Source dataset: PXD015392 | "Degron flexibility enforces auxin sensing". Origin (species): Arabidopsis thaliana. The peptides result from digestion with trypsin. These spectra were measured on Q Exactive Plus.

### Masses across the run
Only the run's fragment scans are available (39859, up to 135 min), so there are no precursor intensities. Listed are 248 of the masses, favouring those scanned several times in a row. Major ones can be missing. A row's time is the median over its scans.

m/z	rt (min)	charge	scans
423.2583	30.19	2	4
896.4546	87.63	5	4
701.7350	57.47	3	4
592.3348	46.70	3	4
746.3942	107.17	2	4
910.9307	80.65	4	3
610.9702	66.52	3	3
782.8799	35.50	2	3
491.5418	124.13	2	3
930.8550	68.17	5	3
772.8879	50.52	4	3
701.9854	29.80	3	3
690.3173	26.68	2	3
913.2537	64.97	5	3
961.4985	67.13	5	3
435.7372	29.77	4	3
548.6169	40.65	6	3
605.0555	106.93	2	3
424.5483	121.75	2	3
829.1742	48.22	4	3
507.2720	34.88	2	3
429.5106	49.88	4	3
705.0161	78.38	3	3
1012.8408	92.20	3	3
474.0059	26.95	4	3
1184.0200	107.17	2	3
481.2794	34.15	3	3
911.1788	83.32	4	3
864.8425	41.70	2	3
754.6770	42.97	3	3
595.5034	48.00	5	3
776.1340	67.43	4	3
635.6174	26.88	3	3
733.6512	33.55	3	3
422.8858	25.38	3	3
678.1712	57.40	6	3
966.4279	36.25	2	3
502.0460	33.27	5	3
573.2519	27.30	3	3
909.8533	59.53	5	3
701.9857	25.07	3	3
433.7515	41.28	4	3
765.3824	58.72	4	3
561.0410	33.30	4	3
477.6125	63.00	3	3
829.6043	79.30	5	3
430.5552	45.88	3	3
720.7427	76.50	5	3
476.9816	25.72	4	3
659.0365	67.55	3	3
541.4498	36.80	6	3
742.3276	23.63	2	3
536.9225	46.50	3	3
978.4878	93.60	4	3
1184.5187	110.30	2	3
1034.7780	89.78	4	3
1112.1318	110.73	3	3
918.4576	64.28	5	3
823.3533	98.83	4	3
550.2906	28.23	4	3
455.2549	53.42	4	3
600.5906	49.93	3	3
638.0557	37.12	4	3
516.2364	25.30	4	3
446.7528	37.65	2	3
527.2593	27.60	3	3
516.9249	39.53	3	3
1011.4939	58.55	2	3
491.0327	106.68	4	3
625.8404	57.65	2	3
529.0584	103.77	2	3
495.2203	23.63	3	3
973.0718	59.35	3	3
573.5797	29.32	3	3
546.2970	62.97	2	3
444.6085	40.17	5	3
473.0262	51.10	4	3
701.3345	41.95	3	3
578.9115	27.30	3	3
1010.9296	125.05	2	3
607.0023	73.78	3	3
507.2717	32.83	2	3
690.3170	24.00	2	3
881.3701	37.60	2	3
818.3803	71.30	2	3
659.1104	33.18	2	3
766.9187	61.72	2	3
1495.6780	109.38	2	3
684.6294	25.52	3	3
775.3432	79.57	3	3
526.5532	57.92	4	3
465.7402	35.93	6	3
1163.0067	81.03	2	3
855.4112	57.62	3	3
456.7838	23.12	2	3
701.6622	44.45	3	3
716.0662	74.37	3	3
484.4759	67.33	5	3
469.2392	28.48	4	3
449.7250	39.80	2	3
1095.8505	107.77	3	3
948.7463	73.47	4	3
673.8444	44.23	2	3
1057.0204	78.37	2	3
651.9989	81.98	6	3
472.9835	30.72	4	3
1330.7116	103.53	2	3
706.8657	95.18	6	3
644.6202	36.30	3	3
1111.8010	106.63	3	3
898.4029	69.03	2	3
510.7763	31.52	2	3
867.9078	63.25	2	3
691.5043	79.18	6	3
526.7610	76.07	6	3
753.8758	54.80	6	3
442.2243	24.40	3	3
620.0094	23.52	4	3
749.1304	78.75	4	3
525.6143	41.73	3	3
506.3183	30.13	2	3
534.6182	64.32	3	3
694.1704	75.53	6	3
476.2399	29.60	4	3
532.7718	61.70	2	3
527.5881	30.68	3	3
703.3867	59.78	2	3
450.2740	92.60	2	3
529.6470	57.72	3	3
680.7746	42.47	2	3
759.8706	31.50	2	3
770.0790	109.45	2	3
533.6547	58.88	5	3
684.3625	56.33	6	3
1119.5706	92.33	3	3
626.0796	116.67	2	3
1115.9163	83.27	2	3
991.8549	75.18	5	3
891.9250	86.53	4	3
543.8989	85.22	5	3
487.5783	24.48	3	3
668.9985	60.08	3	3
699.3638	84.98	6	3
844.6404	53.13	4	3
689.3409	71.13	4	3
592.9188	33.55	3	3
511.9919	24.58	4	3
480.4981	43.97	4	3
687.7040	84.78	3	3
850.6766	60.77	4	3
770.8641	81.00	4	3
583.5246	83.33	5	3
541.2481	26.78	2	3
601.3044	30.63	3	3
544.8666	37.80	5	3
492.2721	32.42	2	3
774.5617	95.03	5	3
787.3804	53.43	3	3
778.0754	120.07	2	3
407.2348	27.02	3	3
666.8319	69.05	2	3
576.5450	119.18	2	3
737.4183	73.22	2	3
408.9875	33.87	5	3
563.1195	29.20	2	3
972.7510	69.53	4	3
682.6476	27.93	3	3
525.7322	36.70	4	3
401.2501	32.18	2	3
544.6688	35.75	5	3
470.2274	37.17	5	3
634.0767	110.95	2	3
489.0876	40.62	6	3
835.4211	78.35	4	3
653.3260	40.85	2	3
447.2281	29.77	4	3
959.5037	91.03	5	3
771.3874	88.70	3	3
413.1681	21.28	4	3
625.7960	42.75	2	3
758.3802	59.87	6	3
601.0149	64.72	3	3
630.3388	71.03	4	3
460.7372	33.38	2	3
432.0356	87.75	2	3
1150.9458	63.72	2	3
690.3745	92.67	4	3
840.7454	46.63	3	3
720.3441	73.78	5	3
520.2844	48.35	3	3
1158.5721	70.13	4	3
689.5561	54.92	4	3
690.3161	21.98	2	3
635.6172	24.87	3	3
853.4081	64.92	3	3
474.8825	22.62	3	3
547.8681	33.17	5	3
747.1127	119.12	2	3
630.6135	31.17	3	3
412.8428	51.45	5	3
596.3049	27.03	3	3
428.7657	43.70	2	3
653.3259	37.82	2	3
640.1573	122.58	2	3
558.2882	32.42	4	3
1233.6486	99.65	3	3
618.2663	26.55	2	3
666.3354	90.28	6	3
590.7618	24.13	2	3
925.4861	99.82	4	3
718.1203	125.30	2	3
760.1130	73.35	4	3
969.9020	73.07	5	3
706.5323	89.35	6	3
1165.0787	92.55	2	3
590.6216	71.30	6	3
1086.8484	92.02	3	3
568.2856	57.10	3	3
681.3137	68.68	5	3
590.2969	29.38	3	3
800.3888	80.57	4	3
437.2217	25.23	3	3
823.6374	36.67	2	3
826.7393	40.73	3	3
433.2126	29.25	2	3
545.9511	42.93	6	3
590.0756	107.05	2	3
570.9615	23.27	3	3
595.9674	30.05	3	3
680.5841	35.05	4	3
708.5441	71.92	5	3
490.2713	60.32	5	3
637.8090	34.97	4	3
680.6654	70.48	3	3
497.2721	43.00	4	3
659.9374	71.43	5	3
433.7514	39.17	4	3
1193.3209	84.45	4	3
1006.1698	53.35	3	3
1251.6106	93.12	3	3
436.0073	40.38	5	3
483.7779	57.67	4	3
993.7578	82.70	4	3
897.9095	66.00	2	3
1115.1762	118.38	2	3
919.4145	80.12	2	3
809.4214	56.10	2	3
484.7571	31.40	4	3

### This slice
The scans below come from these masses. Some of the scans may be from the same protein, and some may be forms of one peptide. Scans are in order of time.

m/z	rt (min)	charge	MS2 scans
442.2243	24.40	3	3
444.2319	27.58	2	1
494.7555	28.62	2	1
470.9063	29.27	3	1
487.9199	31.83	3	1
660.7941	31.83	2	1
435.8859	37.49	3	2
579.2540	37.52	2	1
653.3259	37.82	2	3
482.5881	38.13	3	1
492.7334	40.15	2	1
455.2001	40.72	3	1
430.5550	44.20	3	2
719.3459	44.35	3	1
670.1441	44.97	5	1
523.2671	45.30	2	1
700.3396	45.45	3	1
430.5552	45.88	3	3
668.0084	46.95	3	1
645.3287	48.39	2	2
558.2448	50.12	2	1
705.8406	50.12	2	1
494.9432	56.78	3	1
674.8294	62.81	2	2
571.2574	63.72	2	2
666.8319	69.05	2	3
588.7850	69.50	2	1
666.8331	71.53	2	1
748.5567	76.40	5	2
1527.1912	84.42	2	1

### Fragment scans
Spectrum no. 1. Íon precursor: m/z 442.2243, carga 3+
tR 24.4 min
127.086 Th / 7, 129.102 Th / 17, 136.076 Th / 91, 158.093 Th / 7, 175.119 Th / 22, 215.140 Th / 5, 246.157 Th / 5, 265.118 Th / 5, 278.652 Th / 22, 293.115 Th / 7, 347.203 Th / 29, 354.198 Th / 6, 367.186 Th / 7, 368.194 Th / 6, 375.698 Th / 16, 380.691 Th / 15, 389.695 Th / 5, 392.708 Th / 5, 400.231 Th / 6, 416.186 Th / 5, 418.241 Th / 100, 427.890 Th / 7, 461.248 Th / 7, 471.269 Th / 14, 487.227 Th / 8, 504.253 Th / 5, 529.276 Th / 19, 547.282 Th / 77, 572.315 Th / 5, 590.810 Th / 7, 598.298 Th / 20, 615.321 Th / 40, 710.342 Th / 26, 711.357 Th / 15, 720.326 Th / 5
Leading candidate: (+43.01)-TDRAKYEATAR - 0.90
Labelled peaks:
418.24 y4
136.08 imm. Y
547.28 y5
615.32 b5
347.20 y3
710.34 y6
175.12 y1
598.30 b5-NH3
529.28 y5-H2O
380.69 b6-H2O++
471.27 DRAK internal
487.23 b4
590.81 y10++
158.09 y1-NH3
293.12 YE internal
400.23 y4-H2O
246.16 y2
265.12 YE-CO internal
416.19 b3
389.70 b6++

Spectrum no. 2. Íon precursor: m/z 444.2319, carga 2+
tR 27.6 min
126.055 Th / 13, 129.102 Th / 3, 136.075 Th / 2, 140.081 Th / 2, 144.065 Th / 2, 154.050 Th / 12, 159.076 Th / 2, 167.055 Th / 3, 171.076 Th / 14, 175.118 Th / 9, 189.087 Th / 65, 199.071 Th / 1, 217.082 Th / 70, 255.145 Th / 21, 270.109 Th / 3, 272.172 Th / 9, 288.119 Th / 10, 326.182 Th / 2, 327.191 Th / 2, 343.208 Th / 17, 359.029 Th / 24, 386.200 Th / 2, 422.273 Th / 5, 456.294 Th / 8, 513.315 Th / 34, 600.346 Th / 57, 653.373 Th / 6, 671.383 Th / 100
Leading candidate: SEASGLAPR - 0.99
Labelled peaks:
671.38 y7
217.08 b2
189.09 a2
600.35 y6
513.32 y5
255.15 y2-NH3
343.21 y3
288.12 b3
272.17 y2
175.12 y1
456.29 y4
653.37 y7-H2O
270.11 b3-H2O
159.08 AS internal
326.18 y3-NH3
327.19 y7-H2O++
199.07 b2-H2O

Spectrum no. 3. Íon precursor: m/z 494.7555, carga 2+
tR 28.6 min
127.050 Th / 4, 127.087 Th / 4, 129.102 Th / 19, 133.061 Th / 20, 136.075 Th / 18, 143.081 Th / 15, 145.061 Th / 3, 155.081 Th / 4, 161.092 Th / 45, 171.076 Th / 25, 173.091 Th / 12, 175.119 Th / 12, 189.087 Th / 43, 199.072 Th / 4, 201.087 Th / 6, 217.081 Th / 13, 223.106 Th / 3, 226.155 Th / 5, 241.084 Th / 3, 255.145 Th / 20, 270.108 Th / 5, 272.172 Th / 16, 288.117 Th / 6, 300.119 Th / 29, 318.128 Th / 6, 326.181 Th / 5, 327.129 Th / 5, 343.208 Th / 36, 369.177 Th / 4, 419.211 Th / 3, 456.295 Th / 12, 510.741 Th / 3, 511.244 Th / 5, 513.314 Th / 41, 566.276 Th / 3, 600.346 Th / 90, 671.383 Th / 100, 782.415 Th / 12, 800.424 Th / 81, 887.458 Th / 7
Relative to scan 2, this peptide measures about 101.05 Da heavier. The peaks in common include that scan's y1, y2, y3, y4, y5, y6 and y7. Moved by the same mass: scan 2's b2 to 318.13 (b3 here).
Leading candidate: TSEASGLAPR - 0.99
Labelled peaks:
671.38 y7
600.35 y6
800.42 y8
161.09 a2
189.09 b2
513.31 y5
343.21 y3
300.12 b3-H2O
171.08 b2-H2O
255.15 y2-NH3
272.17 y2
217.08 SE internal
782.42 y8-H2O
456.30 y4
175.12 y1
173.09 EA-CO internal
887.46 y9
318.13 b3
201.09 EA internal
288.12 SEA internal
326.18 y3-NH3
270.11 SEA-H2O internal
199.07 SE-H2O internal
127.05 SG-H2O internal
145.06 SG internal

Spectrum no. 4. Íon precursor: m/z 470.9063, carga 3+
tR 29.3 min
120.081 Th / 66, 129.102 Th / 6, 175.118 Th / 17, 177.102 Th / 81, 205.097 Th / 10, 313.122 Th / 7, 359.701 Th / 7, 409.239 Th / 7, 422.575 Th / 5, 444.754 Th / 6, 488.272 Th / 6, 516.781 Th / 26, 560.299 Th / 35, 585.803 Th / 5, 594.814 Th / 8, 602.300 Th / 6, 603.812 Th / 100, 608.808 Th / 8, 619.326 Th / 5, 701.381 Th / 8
Leading candidate: GFSSGSAVVSGGSRR - 0.99
Labelled peaks:
603.81 y13++
177.10 a2
120.08 imm. F
560.30 y12++
516.78 y11++
175.12 y1
205.10 b2
409.24 y8++
359.70 y7++
444.75 y9++
488.27 y10++
602.30 y6-NH3
619.33 y6

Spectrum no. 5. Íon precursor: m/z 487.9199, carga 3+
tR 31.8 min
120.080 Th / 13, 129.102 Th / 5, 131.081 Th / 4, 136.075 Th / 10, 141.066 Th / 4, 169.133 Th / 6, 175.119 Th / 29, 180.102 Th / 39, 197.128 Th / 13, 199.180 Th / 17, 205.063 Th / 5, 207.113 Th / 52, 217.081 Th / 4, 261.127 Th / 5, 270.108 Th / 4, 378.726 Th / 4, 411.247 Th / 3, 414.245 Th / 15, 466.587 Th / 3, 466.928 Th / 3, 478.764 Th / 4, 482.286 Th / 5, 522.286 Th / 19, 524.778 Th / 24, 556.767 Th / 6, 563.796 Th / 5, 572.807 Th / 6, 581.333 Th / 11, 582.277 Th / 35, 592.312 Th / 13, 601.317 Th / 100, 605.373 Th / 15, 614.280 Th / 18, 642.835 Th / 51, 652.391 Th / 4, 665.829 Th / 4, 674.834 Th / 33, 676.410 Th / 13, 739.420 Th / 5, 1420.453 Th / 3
Leading candidate: IM(+15.99)GTSEASGLAPRR - 0.99
Labelled peaks:
601.32 y12++
642.84 y13-CH4SO++
674.83 y13++
175.12 y1
522.29 y10++
414.25 y8++
197.13 b2-CH4SO
592.31 y12-H2O++
572.81 y11++
739.42 y7-NH3
205.06 M(+15.99)G internal
261.13 b2
482.29 y4-NH3
563.80 y11-H2O++
478.76 y9++
217.08 SE internal
652.39 y6-NH3
378.73 y7++
665.83 y13-H2O++
411.25 y3-NH3
466.59 precursor-CH4SO+++

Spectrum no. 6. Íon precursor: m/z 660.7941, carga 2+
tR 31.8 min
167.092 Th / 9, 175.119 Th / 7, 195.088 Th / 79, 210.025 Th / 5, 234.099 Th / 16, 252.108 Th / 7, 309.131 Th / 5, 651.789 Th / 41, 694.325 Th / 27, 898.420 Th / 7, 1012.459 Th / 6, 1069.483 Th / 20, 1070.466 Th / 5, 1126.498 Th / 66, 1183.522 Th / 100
Leading candidate: HGGGGGGFGGGGFGSR - 0.90
Labelled peaks:
1183.52 y15
195.09 b2
1126.50 y14
651.79 precursor-H2O++
694.33 y8
1069.48 y13
234.10 b3-H2O
167.09 a2
175.12 y1
898.42 y10
252.11 b3
1012.46 y12
309.13 b4

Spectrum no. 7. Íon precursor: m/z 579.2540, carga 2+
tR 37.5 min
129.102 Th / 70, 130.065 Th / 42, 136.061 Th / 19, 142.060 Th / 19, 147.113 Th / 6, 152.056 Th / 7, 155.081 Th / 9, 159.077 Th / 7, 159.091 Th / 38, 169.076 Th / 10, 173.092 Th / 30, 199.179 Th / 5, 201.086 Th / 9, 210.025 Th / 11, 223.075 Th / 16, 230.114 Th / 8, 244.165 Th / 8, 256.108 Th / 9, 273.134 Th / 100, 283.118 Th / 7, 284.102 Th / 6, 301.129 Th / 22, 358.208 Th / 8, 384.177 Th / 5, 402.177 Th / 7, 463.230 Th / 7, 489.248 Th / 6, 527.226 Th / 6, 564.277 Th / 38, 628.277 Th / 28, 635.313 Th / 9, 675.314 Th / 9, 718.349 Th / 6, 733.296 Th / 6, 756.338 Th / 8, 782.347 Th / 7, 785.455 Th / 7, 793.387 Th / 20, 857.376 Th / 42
Leading candidate: NWTQK(+43.01)YAM(+15.99)G - 0.60 or none of these - 0.40
Labelled peaks:
273.13 a2
857.38 y7
564.28 y5-CH4SO
159.09 imm. W
628.28 y5
301.13 b2
793.39 y7-CH4SO
223.08 y2
756.34 y6
230.11 y3-CH4SO
159.08 y2-CH4SO
283.12 b2-H2O
463.23 QK(+43.01)Y internal
402.18 b3
284.10 b2-NH3

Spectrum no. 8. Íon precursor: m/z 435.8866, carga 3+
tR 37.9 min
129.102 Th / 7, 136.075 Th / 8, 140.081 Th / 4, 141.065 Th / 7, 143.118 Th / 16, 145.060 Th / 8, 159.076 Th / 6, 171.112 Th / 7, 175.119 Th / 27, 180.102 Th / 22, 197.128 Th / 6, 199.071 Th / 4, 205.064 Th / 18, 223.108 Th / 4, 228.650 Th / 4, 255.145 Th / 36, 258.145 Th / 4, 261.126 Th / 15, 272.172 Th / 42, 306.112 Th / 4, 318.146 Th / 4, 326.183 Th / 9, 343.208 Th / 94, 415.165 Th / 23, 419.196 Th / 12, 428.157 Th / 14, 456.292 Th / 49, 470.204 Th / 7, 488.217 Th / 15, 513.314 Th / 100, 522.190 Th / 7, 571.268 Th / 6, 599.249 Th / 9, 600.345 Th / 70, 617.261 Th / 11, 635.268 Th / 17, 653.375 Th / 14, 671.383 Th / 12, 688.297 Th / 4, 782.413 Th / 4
Relative to scan 3, the neutral mass is about 317.14 Da heavier. Recurring here: that scan's y1, y2, y3, y4, y5, y6 and y7. Moved by the same mass: that scan's b3 to 635.27 (b6 here).
Leading candidate: IM(+15.99)GTSEASGLAPR - 0.99
Labelled peaks:
513.31 y5
343.21 y3
600.35 y6
456.29 y4
272.17 y2
255.15 y2-NH3
175.12 y1
205.06 M(+15.99)G internal
635.27 b6
143.12 GL-CO internal
488.22 b5-H2O
261.13 b2
653.38 y7-H2O
671.38 y7
419.20 b4
617.26 b6-H2O
326.18 y3-NH3
145.06 SG internal
171.11 GL internal
141.07 GT-H2O internal
159.08 GT internal
197.13 b2-CH4SO
571.27 b6-CH4SO
318.15 b3
258.15 SGL internal
306.11 M(+15.99)GT internal
782.41 y8-H2O
688.30 b7-H2O
228.65 y4++

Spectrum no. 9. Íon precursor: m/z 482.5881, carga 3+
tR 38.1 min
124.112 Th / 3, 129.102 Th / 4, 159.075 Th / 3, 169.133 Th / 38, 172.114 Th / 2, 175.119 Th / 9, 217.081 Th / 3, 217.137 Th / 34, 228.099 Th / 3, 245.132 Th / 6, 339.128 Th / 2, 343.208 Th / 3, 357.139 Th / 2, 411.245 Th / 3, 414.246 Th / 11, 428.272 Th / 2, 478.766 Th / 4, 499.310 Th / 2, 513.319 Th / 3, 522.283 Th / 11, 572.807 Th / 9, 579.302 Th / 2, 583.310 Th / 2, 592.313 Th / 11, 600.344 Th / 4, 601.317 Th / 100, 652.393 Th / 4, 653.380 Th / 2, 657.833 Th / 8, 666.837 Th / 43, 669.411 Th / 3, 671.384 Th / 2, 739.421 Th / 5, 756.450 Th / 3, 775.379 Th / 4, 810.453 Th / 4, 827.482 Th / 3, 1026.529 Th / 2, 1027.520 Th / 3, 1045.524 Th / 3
Compared with scan 5, this peptide measures about 16.00 Da lighter. Recurring here: that scan's y1, y8++, y9++, y10++, y11++ and y12++. Moved by the same mass, divided by the ion's charge: scan 5's b2 to 245.13, y13++ to 666.84.
Leading candidate: IMGTSEASGLAPRR - 0.99
Labelled peaks:
601.32 y12++
666.84 y13++
217.14 a2
414.25 y8++
592.31 y12-H2O++
522.28 y10++
572.81 y11++
175.12 y1
657.83 y13-H2O++
245.13 b2
739.42 y7-NH3
810.45 y8-NH3
478.77 y9++
652.39 y6-NH3
217.08 SE internal
411.25 y3-NH3
756.45 y7
827.48 y8
159.08 GT internal
669.41 y6
428.27 y3
499.31 y4
1026.53 y10-NH3

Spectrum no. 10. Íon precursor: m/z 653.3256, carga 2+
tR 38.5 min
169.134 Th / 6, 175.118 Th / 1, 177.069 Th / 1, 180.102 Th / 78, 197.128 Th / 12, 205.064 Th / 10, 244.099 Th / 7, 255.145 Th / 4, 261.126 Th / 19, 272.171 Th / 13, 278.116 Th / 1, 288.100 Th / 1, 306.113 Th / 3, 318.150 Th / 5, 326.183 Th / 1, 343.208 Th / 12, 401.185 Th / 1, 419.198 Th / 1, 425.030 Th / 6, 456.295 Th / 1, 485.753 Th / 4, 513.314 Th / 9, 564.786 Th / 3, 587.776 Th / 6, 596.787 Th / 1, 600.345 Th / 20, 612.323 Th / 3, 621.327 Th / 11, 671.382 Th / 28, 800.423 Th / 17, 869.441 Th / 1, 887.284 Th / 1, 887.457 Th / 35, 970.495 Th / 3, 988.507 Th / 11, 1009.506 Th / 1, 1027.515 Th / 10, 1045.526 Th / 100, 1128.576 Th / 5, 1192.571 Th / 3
Same neutral mass as scan 8, in a different charge state. The peaks in common include scan 8's b4, y1, y2, y3, y4, y5, y6 and y7.
Leading candidate: IM(+15.99)GTSEASGLAPR - 0.99
Labelled peaks:
1045.53 y11
887.46 y9
671.38 y7
600.35 y6
261.13 b2
800.42 y8
272.17 y2
343.21 y3
197.13 b2-CH4SO
988.51 y10
621.33 precursor-CH4SO++
205.06 M(+15.99)G internal
1027.52 y11-H2O
513.31 y5
587.78 y12-H2O++
318.15 b3
255.15 y2-NH3
485.75 y10-H2O++
1192.57 y12
306.11 M(+15.99)GT internal
564.79 y12-CH4SO++
970.50 y10-H2O
419.20 b4
175.12 y1
288.10 M(+15.99)GT-H2O internal
326.18 y3-NH3
177.07 M(+15.99)G-CO internal
401.19 b4-H2O
456.30 y4
596.79 y12++
869.44 y9-H2O

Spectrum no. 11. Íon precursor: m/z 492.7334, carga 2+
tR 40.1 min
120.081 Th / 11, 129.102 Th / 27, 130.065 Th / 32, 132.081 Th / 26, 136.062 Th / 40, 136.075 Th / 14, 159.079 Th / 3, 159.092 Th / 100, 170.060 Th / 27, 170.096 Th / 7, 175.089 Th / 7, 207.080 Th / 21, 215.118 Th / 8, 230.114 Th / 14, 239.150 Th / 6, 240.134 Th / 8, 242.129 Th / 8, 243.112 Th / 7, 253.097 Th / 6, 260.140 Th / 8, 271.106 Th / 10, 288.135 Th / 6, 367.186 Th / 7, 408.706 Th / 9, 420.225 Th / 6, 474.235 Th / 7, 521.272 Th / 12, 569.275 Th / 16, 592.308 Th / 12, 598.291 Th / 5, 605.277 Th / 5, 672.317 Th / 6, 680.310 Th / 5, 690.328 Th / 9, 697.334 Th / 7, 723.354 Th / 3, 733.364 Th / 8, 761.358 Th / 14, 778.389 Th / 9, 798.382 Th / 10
Leading candidate: WTQKYAMG - 0.85 or none of these - 0.15
Labelled peaks:
159.09 imm. W
207.08 y2
569.28 y5
761.36 b6-NH3
136.08 imm. Y
230.11 TQ internal
521.27 TQKY internal
798.38 y7
690.33 b5-NH3
778.39 b6
260.14 a2
697.33 y6
288.14 b2
420.23 QKY internal
680.31 y6-NH3

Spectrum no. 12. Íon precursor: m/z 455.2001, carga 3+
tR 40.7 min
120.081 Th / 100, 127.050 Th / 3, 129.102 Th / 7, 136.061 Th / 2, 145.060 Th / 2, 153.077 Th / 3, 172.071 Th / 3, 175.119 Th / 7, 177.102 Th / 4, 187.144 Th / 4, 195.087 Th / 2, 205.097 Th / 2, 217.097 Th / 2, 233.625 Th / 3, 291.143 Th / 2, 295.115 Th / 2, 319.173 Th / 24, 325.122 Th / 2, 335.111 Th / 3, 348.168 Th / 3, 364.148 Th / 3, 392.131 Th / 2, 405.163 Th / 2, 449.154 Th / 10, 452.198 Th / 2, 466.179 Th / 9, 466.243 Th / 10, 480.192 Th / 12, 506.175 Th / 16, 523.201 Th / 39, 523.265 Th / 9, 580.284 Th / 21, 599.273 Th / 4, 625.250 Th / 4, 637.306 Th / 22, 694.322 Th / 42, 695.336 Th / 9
Compared with scan 6, this peptide measures about 43.00 Da heavier. Recurring here: scan 6's y1 and y8. Shifted by that mass: that scan's b3 to 295.12.
Leading candidate: (+43.01)-HGGGGGGFGGGGFGSR - 0.80 or none of these - 0.20
Labelled peaks:
120.08 imm. F
694.32 y8
523.20 b7
319.17 y3
637.31 y7
580.28 y6
466.24 y4
523.27 y5
466.18 b6
175.12 y1
177.10 GF-CO internal
364.15 b9++
233.63 y4++
127.05 GS-H2O internal
153.08 a1
172.07 GGG internal
145.06 GS internal
205.10 GF internal
295.12 b3

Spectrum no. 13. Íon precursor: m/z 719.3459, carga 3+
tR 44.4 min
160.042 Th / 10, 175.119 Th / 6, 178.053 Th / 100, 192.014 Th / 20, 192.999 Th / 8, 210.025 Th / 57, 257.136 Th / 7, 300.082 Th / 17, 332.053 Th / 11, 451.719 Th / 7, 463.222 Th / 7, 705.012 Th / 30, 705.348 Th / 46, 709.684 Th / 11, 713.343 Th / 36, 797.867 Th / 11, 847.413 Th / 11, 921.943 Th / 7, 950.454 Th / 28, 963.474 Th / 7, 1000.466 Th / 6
Leading candidate: (+43.01)-GRGGGGGGFRGFSSGSAVVSGGSR - 0.40 or none of these - 0.60
Labelled peaks:
713.34 precursor-H2O+++
950.45 y22++
797.87 b18++
847.41 b19++
463.22 y5
921.94 y21++
257.14 b2
963.47 y11
451.72 b10++
175.12 y1

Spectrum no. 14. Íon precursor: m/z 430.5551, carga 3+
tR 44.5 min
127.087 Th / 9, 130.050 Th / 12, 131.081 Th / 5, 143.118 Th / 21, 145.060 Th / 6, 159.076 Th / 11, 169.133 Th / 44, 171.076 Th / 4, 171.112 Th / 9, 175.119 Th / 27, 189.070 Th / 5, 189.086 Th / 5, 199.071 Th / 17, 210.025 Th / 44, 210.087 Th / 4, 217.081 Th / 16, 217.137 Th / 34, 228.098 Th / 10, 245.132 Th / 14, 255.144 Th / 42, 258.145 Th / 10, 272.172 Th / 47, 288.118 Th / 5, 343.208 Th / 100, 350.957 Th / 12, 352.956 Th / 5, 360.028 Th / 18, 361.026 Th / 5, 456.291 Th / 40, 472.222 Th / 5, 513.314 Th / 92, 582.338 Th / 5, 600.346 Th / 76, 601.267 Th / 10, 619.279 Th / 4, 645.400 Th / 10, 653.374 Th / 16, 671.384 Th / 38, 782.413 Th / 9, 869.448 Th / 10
Compared with scan 10, the neutral mass is about 15.99 Da lighter. The peaks in common include that scan's y1, y2, y3, y4, y5, y6 and y7. Shifted by that mass: that scan's b2 to 245.13.
Leading candidate: IMGTSEASGLAPR - 0.99
Labelled peaks:
343.21 y3
513.31 y5
600.35 y6
272.17 y2
255.14 y2-NH3
456.29 y4
671.38 y7
217.14 a2
175.12 y1
143.12 GL-CO internal
199.07 SE-H2O internal
217.08 SE internal
653.37 y7-H2O
245.13 b2
159.08 GT internal
601.27 b6-H2O
869.45 y9-H2O
258.15 SGL internal
782.41 y8-H2O
171.11 GL internal
145.06 SG internal
131.08 GT-CO internal
582.34 y6-H2O
472.22 b5-H2O
189.07 MG internal
288.12 SEA internal
189.09 TS internal
171.08 TS-H2O internal
619.28 b6

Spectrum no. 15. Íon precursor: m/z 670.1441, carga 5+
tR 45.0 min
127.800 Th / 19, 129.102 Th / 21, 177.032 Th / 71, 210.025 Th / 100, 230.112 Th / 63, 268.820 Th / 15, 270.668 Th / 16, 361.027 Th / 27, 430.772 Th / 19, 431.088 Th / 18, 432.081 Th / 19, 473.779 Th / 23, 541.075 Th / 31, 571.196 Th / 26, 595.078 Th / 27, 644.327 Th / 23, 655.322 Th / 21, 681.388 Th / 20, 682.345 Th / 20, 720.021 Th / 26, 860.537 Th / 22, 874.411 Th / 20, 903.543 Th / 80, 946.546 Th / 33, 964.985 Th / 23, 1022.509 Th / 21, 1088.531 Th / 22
Leading candidate: no reliable match

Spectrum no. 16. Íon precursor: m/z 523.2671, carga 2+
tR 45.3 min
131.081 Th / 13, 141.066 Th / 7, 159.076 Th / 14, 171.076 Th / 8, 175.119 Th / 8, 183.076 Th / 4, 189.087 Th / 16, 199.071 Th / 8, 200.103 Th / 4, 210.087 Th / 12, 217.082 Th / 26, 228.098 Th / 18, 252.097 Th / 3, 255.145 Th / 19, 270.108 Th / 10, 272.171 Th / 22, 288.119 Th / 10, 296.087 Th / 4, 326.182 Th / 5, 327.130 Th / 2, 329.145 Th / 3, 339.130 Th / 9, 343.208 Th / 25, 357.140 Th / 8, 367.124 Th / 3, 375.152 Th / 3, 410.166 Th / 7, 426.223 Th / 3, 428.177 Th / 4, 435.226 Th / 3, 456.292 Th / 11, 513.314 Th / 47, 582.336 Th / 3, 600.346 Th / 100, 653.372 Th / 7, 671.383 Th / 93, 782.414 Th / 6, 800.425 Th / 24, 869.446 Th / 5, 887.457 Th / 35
Relative to scan 3, the neutral mass is about 57.02 Da heavier. Recurring here: scan 3's y2, y3, y4, y5, y6, y7, y8 and y9. Shifted by that mass: scan 3's b3 to 375.15 (b4 here).
Leading candidate: GTSEASGLAPR - 0.99
Labelled peaks:
600.35 y6
671.38 y7
513.31 y5
887.46 y9
217.08 SE internal
343.21 y3
800.43 y8
272.17 y2
255.15 y2-NH3
228.10 b3-H2O
189.09 TS internal
159.08 b2
131.08 a2
456.29 y4
270.11 SEA-H2O internal
288.12 SEA internal
171.08 TS-H2O internal
175.12 y1
357.14 b4-H2O
199.07 SE-H2O internal
141.07 b2-H2O
653.37 y7-H2O
782.41 y8-H2O
869.45 y9-H2O
326.18 y3-NH3
428.18 b5-H2O
435.23 y9-H2O++
582.34 y6-H2O
375.15 b4

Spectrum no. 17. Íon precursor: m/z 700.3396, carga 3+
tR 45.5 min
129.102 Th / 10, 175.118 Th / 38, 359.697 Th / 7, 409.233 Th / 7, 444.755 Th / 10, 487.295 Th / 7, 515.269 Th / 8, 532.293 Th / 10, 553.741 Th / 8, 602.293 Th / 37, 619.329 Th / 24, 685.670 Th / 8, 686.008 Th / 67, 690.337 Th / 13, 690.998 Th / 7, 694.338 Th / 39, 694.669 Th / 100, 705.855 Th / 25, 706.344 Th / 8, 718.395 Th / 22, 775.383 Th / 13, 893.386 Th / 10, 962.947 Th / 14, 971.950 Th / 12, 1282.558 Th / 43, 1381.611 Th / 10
Leading candidate: (+43.01)-GGGGGGFRGFSSGSAVVSGGSRR - 0.35 or none of these - 0.65
Labelled peaks:
694.67 precursor-NH3+++
1282.56 b15
694.34 precursor-H2O+++
175.12 y1
602.29 y6-NH3
705.86 y15++
619.33 y6
718.40 y7
962.95 b22++
775.38 y16-NH3++
532.29 y5
444.76 y9++
893.39 b10
1381.61 b16
553.74 b13-H2O++
515.27 y5-NH3
359.70 y7++
409.23 y8++

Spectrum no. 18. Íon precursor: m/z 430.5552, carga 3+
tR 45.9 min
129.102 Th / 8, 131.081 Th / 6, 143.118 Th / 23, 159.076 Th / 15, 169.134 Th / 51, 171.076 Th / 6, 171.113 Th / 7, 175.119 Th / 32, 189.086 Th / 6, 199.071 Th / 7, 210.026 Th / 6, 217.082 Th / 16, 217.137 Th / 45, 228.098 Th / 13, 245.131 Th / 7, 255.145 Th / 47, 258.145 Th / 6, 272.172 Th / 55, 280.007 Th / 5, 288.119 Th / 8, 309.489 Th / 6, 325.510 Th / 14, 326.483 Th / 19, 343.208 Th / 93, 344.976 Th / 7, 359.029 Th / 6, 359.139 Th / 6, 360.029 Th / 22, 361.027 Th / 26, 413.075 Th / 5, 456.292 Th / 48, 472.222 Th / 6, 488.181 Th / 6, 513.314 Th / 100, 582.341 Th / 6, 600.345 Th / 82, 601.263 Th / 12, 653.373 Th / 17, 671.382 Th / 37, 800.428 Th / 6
The same precursor as scan 14. Shared peaks include that scan's b2, y1, y2, y3, y4, y5, y6 and y7.
Leading candidate: IMGTSEASGLAPR - 0.99
Labelled peaks:
513.31 y5
343.21 y3
600.35 y6
272.17 y2
456.29 y4
255.15 y2-NH3
217.14 a2
671.38 y7
175.12 y1
143.12 GL-CO internal
653.37 y7-H2O
217.08 SE internal
159.08 GT internal
601.26 b6-H2O
288.12 SEA internal
245.13 b2
171.11 GL internal
199.07 SE-H2O internal
472.22 b5-H2O
131.08 GT-CO internal
258.15 SGL internal
171.08 TS-H2O internal
582.34 y6-H2O
800.43 y8
189.09 TS internal

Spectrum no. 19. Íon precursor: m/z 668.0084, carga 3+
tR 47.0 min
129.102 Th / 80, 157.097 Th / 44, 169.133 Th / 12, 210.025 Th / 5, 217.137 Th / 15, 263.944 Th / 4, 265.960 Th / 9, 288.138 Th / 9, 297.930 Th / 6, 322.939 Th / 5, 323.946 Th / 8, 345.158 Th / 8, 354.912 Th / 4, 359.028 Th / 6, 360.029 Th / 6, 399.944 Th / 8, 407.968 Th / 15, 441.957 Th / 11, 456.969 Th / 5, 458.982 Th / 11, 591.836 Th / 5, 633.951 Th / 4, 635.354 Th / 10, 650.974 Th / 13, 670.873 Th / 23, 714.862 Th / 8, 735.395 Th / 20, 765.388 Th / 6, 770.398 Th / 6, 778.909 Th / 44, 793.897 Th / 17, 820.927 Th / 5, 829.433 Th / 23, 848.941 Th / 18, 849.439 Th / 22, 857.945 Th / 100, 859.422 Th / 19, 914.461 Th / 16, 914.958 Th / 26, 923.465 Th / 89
Leading candidate: (+43.01)-IMGTSEASGLAPRRQEQK - 0.40 or none of these - 0.60
Labelled peaks:
857.95 y16++
923.47 y17++
129.10 a1
778.91 y14++
157.10 b1
914.96 y17-NH3++
670.87 y12++
829.43 y15++
849.44 y16-NH3++
735.40 y13++
848.94 y16-H2O++
914.46 y17-H2O++
635.35 y11++
288.14 b2
345.16 b3
770.40 y14-NH3++
591.84 y10++
820.93 y15-NH3++

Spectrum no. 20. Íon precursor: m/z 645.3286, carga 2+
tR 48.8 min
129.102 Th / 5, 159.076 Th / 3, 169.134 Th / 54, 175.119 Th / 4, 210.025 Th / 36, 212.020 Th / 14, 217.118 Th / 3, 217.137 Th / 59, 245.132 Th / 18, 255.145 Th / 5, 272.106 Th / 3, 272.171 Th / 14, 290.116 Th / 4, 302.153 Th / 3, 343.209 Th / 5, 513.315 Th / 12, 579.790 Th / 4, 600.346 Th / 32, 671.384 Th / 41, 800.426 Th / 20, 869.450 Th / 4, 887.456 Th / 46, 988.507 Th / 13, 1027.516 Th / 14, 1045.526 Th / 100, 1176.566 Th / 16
The same neutral mass as scan 14, in a different charge state, but 4 min later. The peaks in common include scan 14's b2, y1, y2, y3, y5, y6 and y7.
Leading candidate: IMGTSEASGLAPR - 0.99
Labelled peaks:
1045.53 y11
217.14 a2
887.46 y9
671.38 y7
600.35 y6
800.43 y8
245.13 b2
1176.57 y12
272.17 y2
1027.52 y11-H2O
988.51 y10
513.32 y5
343.21 y3
255.15 y2-NH3
290.12 MGT internal
175.12 y1
869.45 y9-H2O
302.15 b3
272.11 MGT-H2O internal
159.08 GT internal

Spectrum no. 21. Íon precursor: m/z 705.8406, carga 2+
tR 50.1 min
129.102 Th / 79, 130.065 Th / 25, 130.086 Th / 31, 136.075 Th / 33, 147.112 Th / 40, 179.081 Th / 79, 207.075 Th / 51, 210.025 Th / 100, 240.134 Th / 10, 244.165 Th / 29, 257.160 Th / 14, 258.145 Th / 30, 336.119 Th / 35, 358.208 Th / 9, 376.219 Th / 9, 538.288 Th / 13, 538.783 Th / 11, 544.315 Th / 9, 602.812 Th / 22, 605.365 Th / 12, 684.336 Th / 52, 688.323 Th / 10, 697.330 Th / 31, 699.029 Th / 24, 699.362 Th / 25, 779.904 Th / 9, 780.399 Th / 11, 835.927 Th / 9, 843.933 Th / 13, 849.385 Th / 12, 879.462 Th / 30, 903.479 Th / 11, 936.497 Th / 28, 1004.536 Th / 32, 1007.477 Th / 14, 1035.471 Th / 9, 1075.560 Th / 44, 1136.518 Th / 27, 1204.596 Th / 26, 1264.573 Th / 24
Leading candidate: (+43.01)-YEATARNWTQK - 0.80 or none of these - 0.20
Labelled peaks:
129.10 y1-H2O
179.08 a1
207.08 b1
1075.56 y9
147.11 y1
336.12 b2
136.08 imm. Y
1004.54 y8
130.09 y1-NH3
697.33 precursor-NH3++
258.15 y2-NH3
1136.52 b9
1204.60 y10
1264.57 b10
602.81 y10++
257.16 y2-H2O
538.29 y9++
849.39 b7
903.48 y7
358.21 y3-H2O
376.22 y3
1035.47 b8

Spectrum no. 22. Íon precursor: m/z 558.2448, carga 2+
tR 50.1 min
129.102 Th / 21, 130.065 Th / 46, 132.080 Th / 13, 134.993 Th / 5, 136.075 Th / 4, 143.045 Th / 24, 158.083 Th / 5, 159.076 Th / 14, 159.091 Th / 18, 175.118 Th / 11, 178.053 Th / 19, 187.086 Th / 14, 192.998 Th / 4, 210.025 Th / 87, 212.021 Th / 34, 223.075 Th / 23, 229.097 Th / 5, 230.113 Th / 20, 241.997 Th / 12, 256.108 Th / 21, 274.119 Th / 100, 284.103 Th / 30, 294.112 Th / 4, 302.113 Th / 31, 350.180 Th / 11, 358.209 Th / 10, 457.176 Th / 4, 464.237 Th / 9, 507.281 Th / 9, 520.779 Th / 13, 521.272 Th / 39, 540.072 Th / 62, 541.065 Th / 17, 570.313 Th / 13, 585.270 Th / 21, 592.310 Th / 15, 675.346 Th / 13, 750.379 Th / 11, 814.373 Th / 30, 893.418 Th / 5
Leading candidate: N(+0.98)WTQKYAM(+15.99)G - 0.98
Labelled peaks:
274.12 a2
521.27 y5-CH4SO
302.11 b2
814.37 y7
284.10 b2-H2O
223.08 y2
585.27 y5
230.11 y3-CH4SO
159.09 imm. W
159.08 y2-CH4SO
750.38 y7-CH4SO
358.21 TQK internal
893.42 b7
294.11 y3
136.08 imm. Y
457.18 y4

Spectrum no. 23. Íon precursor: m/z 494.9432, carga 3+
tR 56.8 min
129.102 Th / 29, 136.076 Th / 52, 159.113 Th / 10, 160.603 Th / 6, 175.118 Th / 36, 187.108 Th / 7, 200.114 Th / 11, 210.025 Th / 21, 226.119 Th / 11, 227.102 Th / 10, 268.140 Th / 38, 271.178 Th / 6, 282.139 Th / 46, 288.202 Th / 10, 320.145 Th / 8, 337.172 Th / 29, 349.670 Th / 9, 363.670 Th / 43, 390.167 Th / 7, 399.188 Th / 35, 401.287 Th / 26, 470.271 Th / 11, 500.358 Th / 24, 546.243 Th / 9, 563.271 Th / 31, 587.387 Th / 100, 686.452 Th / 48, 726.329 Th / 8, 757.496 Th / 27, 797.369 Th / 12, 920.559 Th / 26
Leading candidate: (+43.01)-RHPEYAVSVLLR - 0.90
Labelled peaks:
587.39 y5
136.08 imm. Y
686.45 y6
282.14 b4++
363.67 b5++
175.12 y1
399.19 b6++
563.27 b4
337.17 b2
757.50 y7
401.29 y3
920.56 y8
500.36 y4
797.37 b6
200.11 b1
159.11 VS-CO internal
288.20 y2
227.10 PE internal
546.24 b4-NH3
726.33 b5
320.15 b2-NH3
390.17 PEY internal
187.11 VS internal
271.18 y2-NH3

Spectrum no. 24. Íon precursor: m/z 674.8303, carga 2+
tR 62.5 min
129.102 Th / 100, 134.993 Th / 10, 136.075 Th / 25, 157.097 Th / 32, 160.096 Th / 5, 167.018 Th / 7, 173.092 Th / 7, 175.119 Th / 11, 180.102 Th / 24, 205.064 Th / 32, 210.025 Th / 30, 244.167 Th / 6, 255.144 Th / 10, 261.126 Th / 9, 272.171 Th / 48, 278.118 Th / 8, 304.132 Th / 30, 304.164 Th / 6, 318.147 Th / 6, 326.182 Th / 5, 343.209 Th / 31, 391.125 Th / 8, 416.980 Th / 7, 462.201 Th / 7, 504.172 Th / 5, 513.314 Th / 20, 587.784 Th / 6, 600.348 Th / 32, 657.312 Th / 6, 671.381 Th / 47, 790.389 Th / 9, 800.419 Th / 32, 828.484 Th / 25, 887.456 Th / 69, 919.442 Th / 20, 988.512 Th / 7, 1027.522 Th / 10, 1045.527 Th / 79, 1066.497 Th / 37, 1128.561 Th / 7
Relative to scan 8, this peptide measures about 43.01 Da heavier. Recurring here: that scan's y1, y2, y3, y5, y6 and y7. Shifted by that mass: that scan's b2 to 304.13, b4 to 462.20.
Leading candidate: (+43.01)-IM(+15.99)GTSEASGLAPR - 0.90
Labelled peaks:
129.10 a1
1045.53 y11
887.46 y9
272.17 y2
671.38 y7
205.06 M(+15.99)G internal
600.35 y6
800.42 y8
157.10 b1
343.21 y3
304.13 b2
513.31 y5
175.12 y1
255.14 y2-NH3
1027.52 y11-H2O
462.20 b4
988.51 y10
1128.56 y12-CH4SO
587.78 y12-H2O++
326.18 y3-NH3

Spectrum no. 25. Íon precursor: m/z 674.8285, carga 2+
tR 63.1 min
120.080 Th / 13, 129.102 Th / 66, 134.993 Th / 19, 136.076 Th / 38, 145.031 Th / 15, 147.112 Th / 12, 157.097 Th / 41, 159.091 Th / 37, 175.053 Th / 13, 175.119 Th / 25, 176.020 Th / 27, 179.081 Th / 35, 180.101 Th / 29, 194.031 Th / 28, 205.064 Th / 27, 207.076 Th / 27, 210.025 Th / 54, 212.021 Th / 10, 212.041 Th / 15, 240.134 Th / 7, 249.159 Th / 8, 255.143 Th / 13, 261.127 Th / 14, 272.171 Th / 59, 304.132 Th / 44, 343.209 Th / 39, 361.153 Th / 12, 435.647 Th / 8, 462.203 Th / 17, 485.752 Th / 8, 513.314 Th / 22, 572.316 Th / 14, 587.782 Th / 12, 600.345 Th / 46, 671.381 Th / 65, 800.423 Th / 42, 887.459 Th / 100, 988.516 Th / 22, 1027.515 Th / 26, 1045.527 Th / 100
Same precursor as scan 24. Recurring here: that scan's y3, y5, y6, y7, y8, y9, y10 and y11.
Leading candidate: (+43.01)-IM(+15.99)GTSEASGLAPR - 0.90
Labelled peaks:
887.46 y9
1045.53 y11
129.10 a1
671.38 y7
272.17 y2
600.35 y6
304.13 b2
800.42 y8
157.10 b1
343.21 y3
205.06 M(+15.99)G internal
1027.52 y11-H2O
175.12 y1
988.52 y10
513.31 y5
462.20 b4
255.14 y2-NH3
587.78 y12-H2O++
361.15 b3
485.75 y10-H2O++
240.13 b2-CH4SO

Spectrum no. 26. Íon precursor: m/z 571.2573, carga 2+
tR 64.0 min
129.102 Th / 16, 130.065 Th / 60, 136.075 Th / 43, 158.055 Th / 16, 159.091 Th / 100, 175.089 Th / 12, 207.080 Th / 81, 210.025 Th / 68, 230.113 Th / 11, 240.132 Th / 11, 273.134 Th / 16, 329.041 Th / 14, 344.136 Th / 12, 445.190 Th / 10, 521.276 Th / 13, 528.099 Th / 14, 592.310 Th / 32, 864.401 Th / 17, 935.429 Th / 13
Relative to scan 11, the neutral mass is about 157.05 Da heavier. Recurring here: that scan's y2. Moved by the same mass: scan 11's b2 to 445.19 (b3 here), b6 to 935.43 (b7 here).
Leading candidate: (+43.01)-NWTQKYAMG - 0.90
Labelled peaks:
159.09 imm. W
207.08 y2
136.08 imm. Y
864.40 b6
158.06 b1
935.43 b7
521.28 TQKY internal
344.14 b2
230.11 TQ internal
445.19 b3

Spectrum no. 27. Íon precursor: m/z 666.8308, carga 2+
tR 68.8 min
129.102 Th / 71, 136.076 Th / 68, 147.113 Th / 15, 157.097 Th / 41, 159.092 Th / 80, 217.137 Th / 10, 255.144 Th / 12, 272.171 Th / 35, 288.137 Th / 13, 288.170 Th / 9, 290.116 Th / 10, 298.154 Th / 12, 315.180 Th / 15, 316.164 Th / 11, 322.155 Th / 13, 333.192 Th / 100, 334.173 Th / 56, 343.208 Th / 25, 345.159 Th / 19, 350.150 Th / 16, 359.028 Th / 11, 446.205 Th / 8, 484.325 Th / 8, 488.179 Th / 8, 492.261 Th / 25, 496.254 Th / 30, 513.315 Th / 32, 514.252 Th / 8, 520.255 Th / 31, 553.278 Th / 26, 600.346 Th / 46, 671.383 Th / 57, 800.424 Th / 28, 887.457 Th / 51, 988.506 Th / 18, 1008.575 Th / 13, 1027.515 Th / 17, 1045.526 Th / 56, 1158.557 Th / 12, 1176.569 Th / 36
Relative to scan 25, this peptide measures about 16.00 Da lighter. Shared peaks include that scan's y3, y5, y6, y7, y8, y9, y10 and y11. Shifted by that mass: scan 25's b2 to 288.14, b3 to 345.16, b4 to 446.21.
Leading candidate: (+43.01)-IMGTSEASGLAPR - 0.85 or none of these - 0.15
Labelled peaks:
129.10 a1
671.38 y7
1045.53 y11
887.46 y9
600.35 y6
157.10 b1
1176.57 y12
272.17 y2
513.32 y5
800.42 y8
343.21 y3
345.16 b3
988.51 y10
1027.52 y11-H2O
288.14 b2
255.14 y2-NH3
290.12 MGT internal
446.21 b4

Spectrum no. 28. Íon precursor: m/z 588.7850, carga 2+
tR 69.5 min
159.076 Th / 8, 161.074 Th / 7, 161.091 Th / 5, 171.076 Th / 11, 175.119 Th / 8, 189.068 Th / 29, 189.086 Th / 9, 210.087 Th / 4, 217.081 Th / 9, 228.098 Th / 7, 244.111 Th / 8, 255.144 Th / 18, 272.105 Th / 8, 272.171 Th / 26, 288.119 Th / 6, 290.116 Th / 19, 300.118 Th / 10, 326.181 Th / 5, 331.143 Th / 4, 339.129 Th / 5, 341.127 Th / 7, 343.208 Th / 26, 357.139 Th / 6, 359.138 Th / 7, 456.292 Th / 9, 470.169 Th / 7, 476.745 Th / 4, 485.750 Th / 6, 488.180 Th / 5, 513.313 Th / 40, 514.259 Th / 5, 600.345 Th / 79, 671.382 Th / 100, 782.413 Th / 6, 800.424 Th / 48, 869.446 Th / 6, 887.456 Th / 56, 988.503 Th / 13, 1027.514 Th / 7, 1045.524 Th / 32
Against scan 20, the neutral mass is about 113.09 Da lighter. Recurring here: that scan's y3, y5, y6, y7, y8, y9, y10 and y11. Shifted by that mass: scan 20's b3 to 189.07 (b2 here).
Leading candidate: MGTSEASGLAPR - 0.99
Labelled peaks:
671.38 y7
600.35 y6
887.46 y9
800.42 y8
513.31 y5
1045.52 y11
189.07 b2
272.17 y2
343.21 y3
290.12 b3
255.14 y2-NH3
988.50 y10
171.08 TS-H2O internal
217.08 SE internal
189.09 TS internal
456.29 y4
159.08 GT internal
175.12 y1
272.11 b3-H2O
359.14 b4-H2O
161.07 a2
1027.51 y11-H2O
288.12 SEA internal
782.41 y8-H2O
485.75 y10-H2O++
869.45 y9-H2O
514.26 y11-H2O++
488.18 b5-H2O
326.18 y3-NH3
161.09 TS-CO internal

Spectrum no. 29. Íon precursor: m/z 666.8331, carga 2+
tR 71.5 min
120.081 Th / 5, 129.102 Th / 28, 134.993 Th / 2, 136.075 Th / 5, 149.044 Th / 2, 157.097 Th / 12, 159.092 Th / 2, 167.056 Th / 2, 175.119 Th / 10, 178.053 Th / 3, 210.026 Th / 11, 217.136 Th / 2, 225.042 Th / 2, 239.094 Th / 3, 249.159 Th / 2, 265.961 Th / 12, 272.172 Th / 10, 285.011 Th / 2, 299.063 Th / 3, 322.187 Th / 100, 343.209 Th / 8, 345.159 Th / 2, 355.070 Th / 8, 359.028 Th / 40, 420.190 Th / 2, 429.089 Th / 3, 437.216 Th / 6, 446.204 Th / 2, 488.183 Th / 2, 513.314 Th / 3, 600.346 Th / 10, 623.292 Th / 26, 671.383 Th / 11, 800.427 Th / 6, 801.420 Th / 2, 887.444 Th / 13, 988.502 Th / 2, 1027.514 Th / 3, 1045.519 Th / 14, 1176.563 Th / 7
Same precursor as scan 27, but 3 min later. The peaks in common include scan 27's y3, y5, y6, y7, y8, y10, y11 and y12.
Leading candidate: (+43.01)-IMGTSEASGLAPR - 0.90
Labelled peaks:
129.10 a1
1045.52 y11
157.10 b1
671.38 y7
175.12 y1
272.17 y2
600.35 y6
343.21 y3
1176.56 y12
800.43 y8
513.31 y5
1027.51 y11-H2O
446.20 b4
345.16 b3
988.50 y10

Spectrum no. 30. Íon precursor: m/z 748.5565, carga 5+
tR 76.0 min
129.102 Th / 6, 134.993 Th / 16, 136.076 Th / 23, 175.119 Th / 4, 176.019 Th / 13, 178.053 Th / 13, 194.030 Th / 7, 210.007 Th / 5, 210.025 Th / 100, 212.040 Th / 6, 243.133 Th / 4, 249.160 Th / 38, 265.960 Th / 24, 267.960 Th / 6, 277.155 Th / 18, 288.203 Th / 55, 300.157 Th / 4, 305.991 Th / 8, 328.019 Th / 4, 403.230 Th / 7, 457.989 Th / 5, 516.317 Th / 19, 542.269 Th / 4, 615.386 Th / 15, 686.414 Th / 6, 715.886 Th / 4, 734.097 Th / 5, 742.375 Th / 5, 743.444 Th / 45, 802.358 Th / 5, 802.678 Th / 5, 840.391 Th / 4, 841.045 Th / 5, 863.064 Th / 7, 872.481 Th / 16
Leading candidate: no peptide assigned

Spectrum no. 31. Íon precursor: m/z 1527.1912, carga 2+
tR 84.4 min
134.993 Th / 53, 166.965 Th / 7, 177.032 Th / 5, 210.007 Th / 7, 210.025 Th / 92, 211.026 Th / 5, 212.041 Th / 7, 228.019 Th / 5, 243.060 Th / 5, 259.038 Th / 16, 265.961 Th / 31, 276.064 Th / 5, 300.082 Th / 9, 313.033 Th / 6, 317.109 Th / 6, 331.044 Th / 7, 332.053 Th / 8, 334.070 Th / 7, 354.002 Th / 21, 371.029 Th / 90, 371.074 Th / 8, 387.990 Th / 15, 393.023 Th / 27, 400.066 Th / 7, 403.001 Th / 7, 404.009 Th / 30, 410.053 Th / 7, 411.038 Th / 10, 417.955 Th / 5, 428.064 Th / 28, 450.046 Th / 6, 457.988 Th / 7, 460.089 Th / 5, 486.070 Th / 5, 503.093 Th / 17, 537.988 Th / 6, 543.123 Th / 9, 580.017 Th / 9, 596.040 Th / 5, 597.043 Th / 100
Leading candidate: unidentified

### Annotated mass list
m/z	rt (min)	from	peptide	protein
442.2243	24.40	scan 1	(+43.01)-TDRAKYEATAR	UBC8
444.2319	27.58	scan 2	SEASGLAPR	IAA12
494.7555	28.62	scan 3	TSEASGLAPR	IAA12
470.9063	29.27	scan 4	GFSSGSAVVSGGSRR	KRT2 of Homo sapiens (or a close relative), a contaminant
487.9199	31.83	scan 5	IM(+15.99)GTSEASGLAPRR	IAA12
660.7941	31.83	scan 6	HGGGGGGFGGGGFGSR	KRT2 of Homo sapiens (or a close relative), a contaminant
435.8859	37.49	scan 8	IM(+15.99)GTSEASGLAPR	IAA12
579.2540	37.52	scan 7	NWTQK(+43.01)YAM(+15.99)G (uncertain)	UBC8, if the peptide is right
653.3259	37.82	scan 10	IM(+15.99)GTSEASGLAPR	IAA12
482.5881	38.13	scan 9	IMGTSEASGLAPRR	IAA12
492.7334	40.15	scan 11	WTQKYAMG	UBC8 (or a close relative)
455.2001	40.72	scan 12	(+43.01)-HGGGGGGFGGGGFGSR (uncertain)	KRT2 of Homo sapiens (or a close relative), a contaminant, if the peptide is right
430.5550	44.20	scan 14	IMGTSEASGLAPR	IAA12
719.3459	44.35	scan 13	(+43.01)-GRGGGGGGFRGFSSGSAVVSGGSR (only a guess)	KRT2 of Homo sapiens (or a close relative), a contaminant, if the peptide is right
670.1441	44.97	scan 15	not assigned	-
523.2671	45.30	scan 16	GTSEASGLAPR	IAA12
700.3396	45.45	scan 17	(+43.01)-GGGGGGFRGFSSGSAVVSGGSRR (only a guess)	KRT2 of Homo sapiens (or a close relative), a contaminant, if the peptide is right
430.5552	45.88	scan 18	IMGTSEASGLAPR	IAA12
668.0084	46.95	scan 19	(+43.01)-IMGTSEASGLAPRRQEQK (only a guess)	IAA12, if the peptide is right
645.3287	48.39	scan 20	IMGTSEASGLAPR	IAA12
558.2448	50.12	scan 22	N(+0.98)WTQKYAM(+15.99)G	UBC8
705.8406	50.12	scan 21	(+43.01)-YEATARNWTQK (uncertain)	UBC8, if the peptide is right
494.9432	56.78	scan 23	(+43.01)-RHPEYAVSVLLR	ALB of Bos taurus, a contaminant
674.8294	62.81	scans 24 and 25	(+43.01)-IM(+15.99)GTSEASGLAPR	IAA12
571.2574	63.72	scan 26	(+43.01)-NWTQKYAMG	UBC8
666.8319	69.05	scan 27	(+43.01)-IMGTSEASGLAPR	IAA12
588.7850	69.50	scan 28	MGTSEASGLAPR	IAA12
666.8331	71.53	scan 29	(+43.01)-IMGTSEASGLAPR	IAA12
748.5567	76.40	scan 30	not assigned	-
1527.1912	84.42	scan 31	not assigned	-

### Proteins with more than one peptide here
- Scans 1, 11, 22 and 26: 3 peptides of Ubiquitin-conjugating enzyme E2 8 (UBC8, P35131). These scans cover residues 129-148 of its 148 residues. 1 of the peptides could also come from a close relative. Scans 7 and 21 may belong here too.
- Scans 2, 3, 5, 8, 9, 10, 14, 16, 18, 20, 24, 25, 27, 28 and 29: 6 peptides of Auxin-responsive protein IAA12 (IAA12, Q38830). These scans cover residues 214-227 of its 239 residues. Scan 19 may belong here too.
- Scans 4 and 6: 2 peptides of Keratin, type II cytoskeletal 2 epidermal (KRT2, P35908, Homo sapiens), a common contaminant. These scans cover residues 21-35 and 46-61 of its 639 residues. Scans 12, 13 and 17 may belong here too.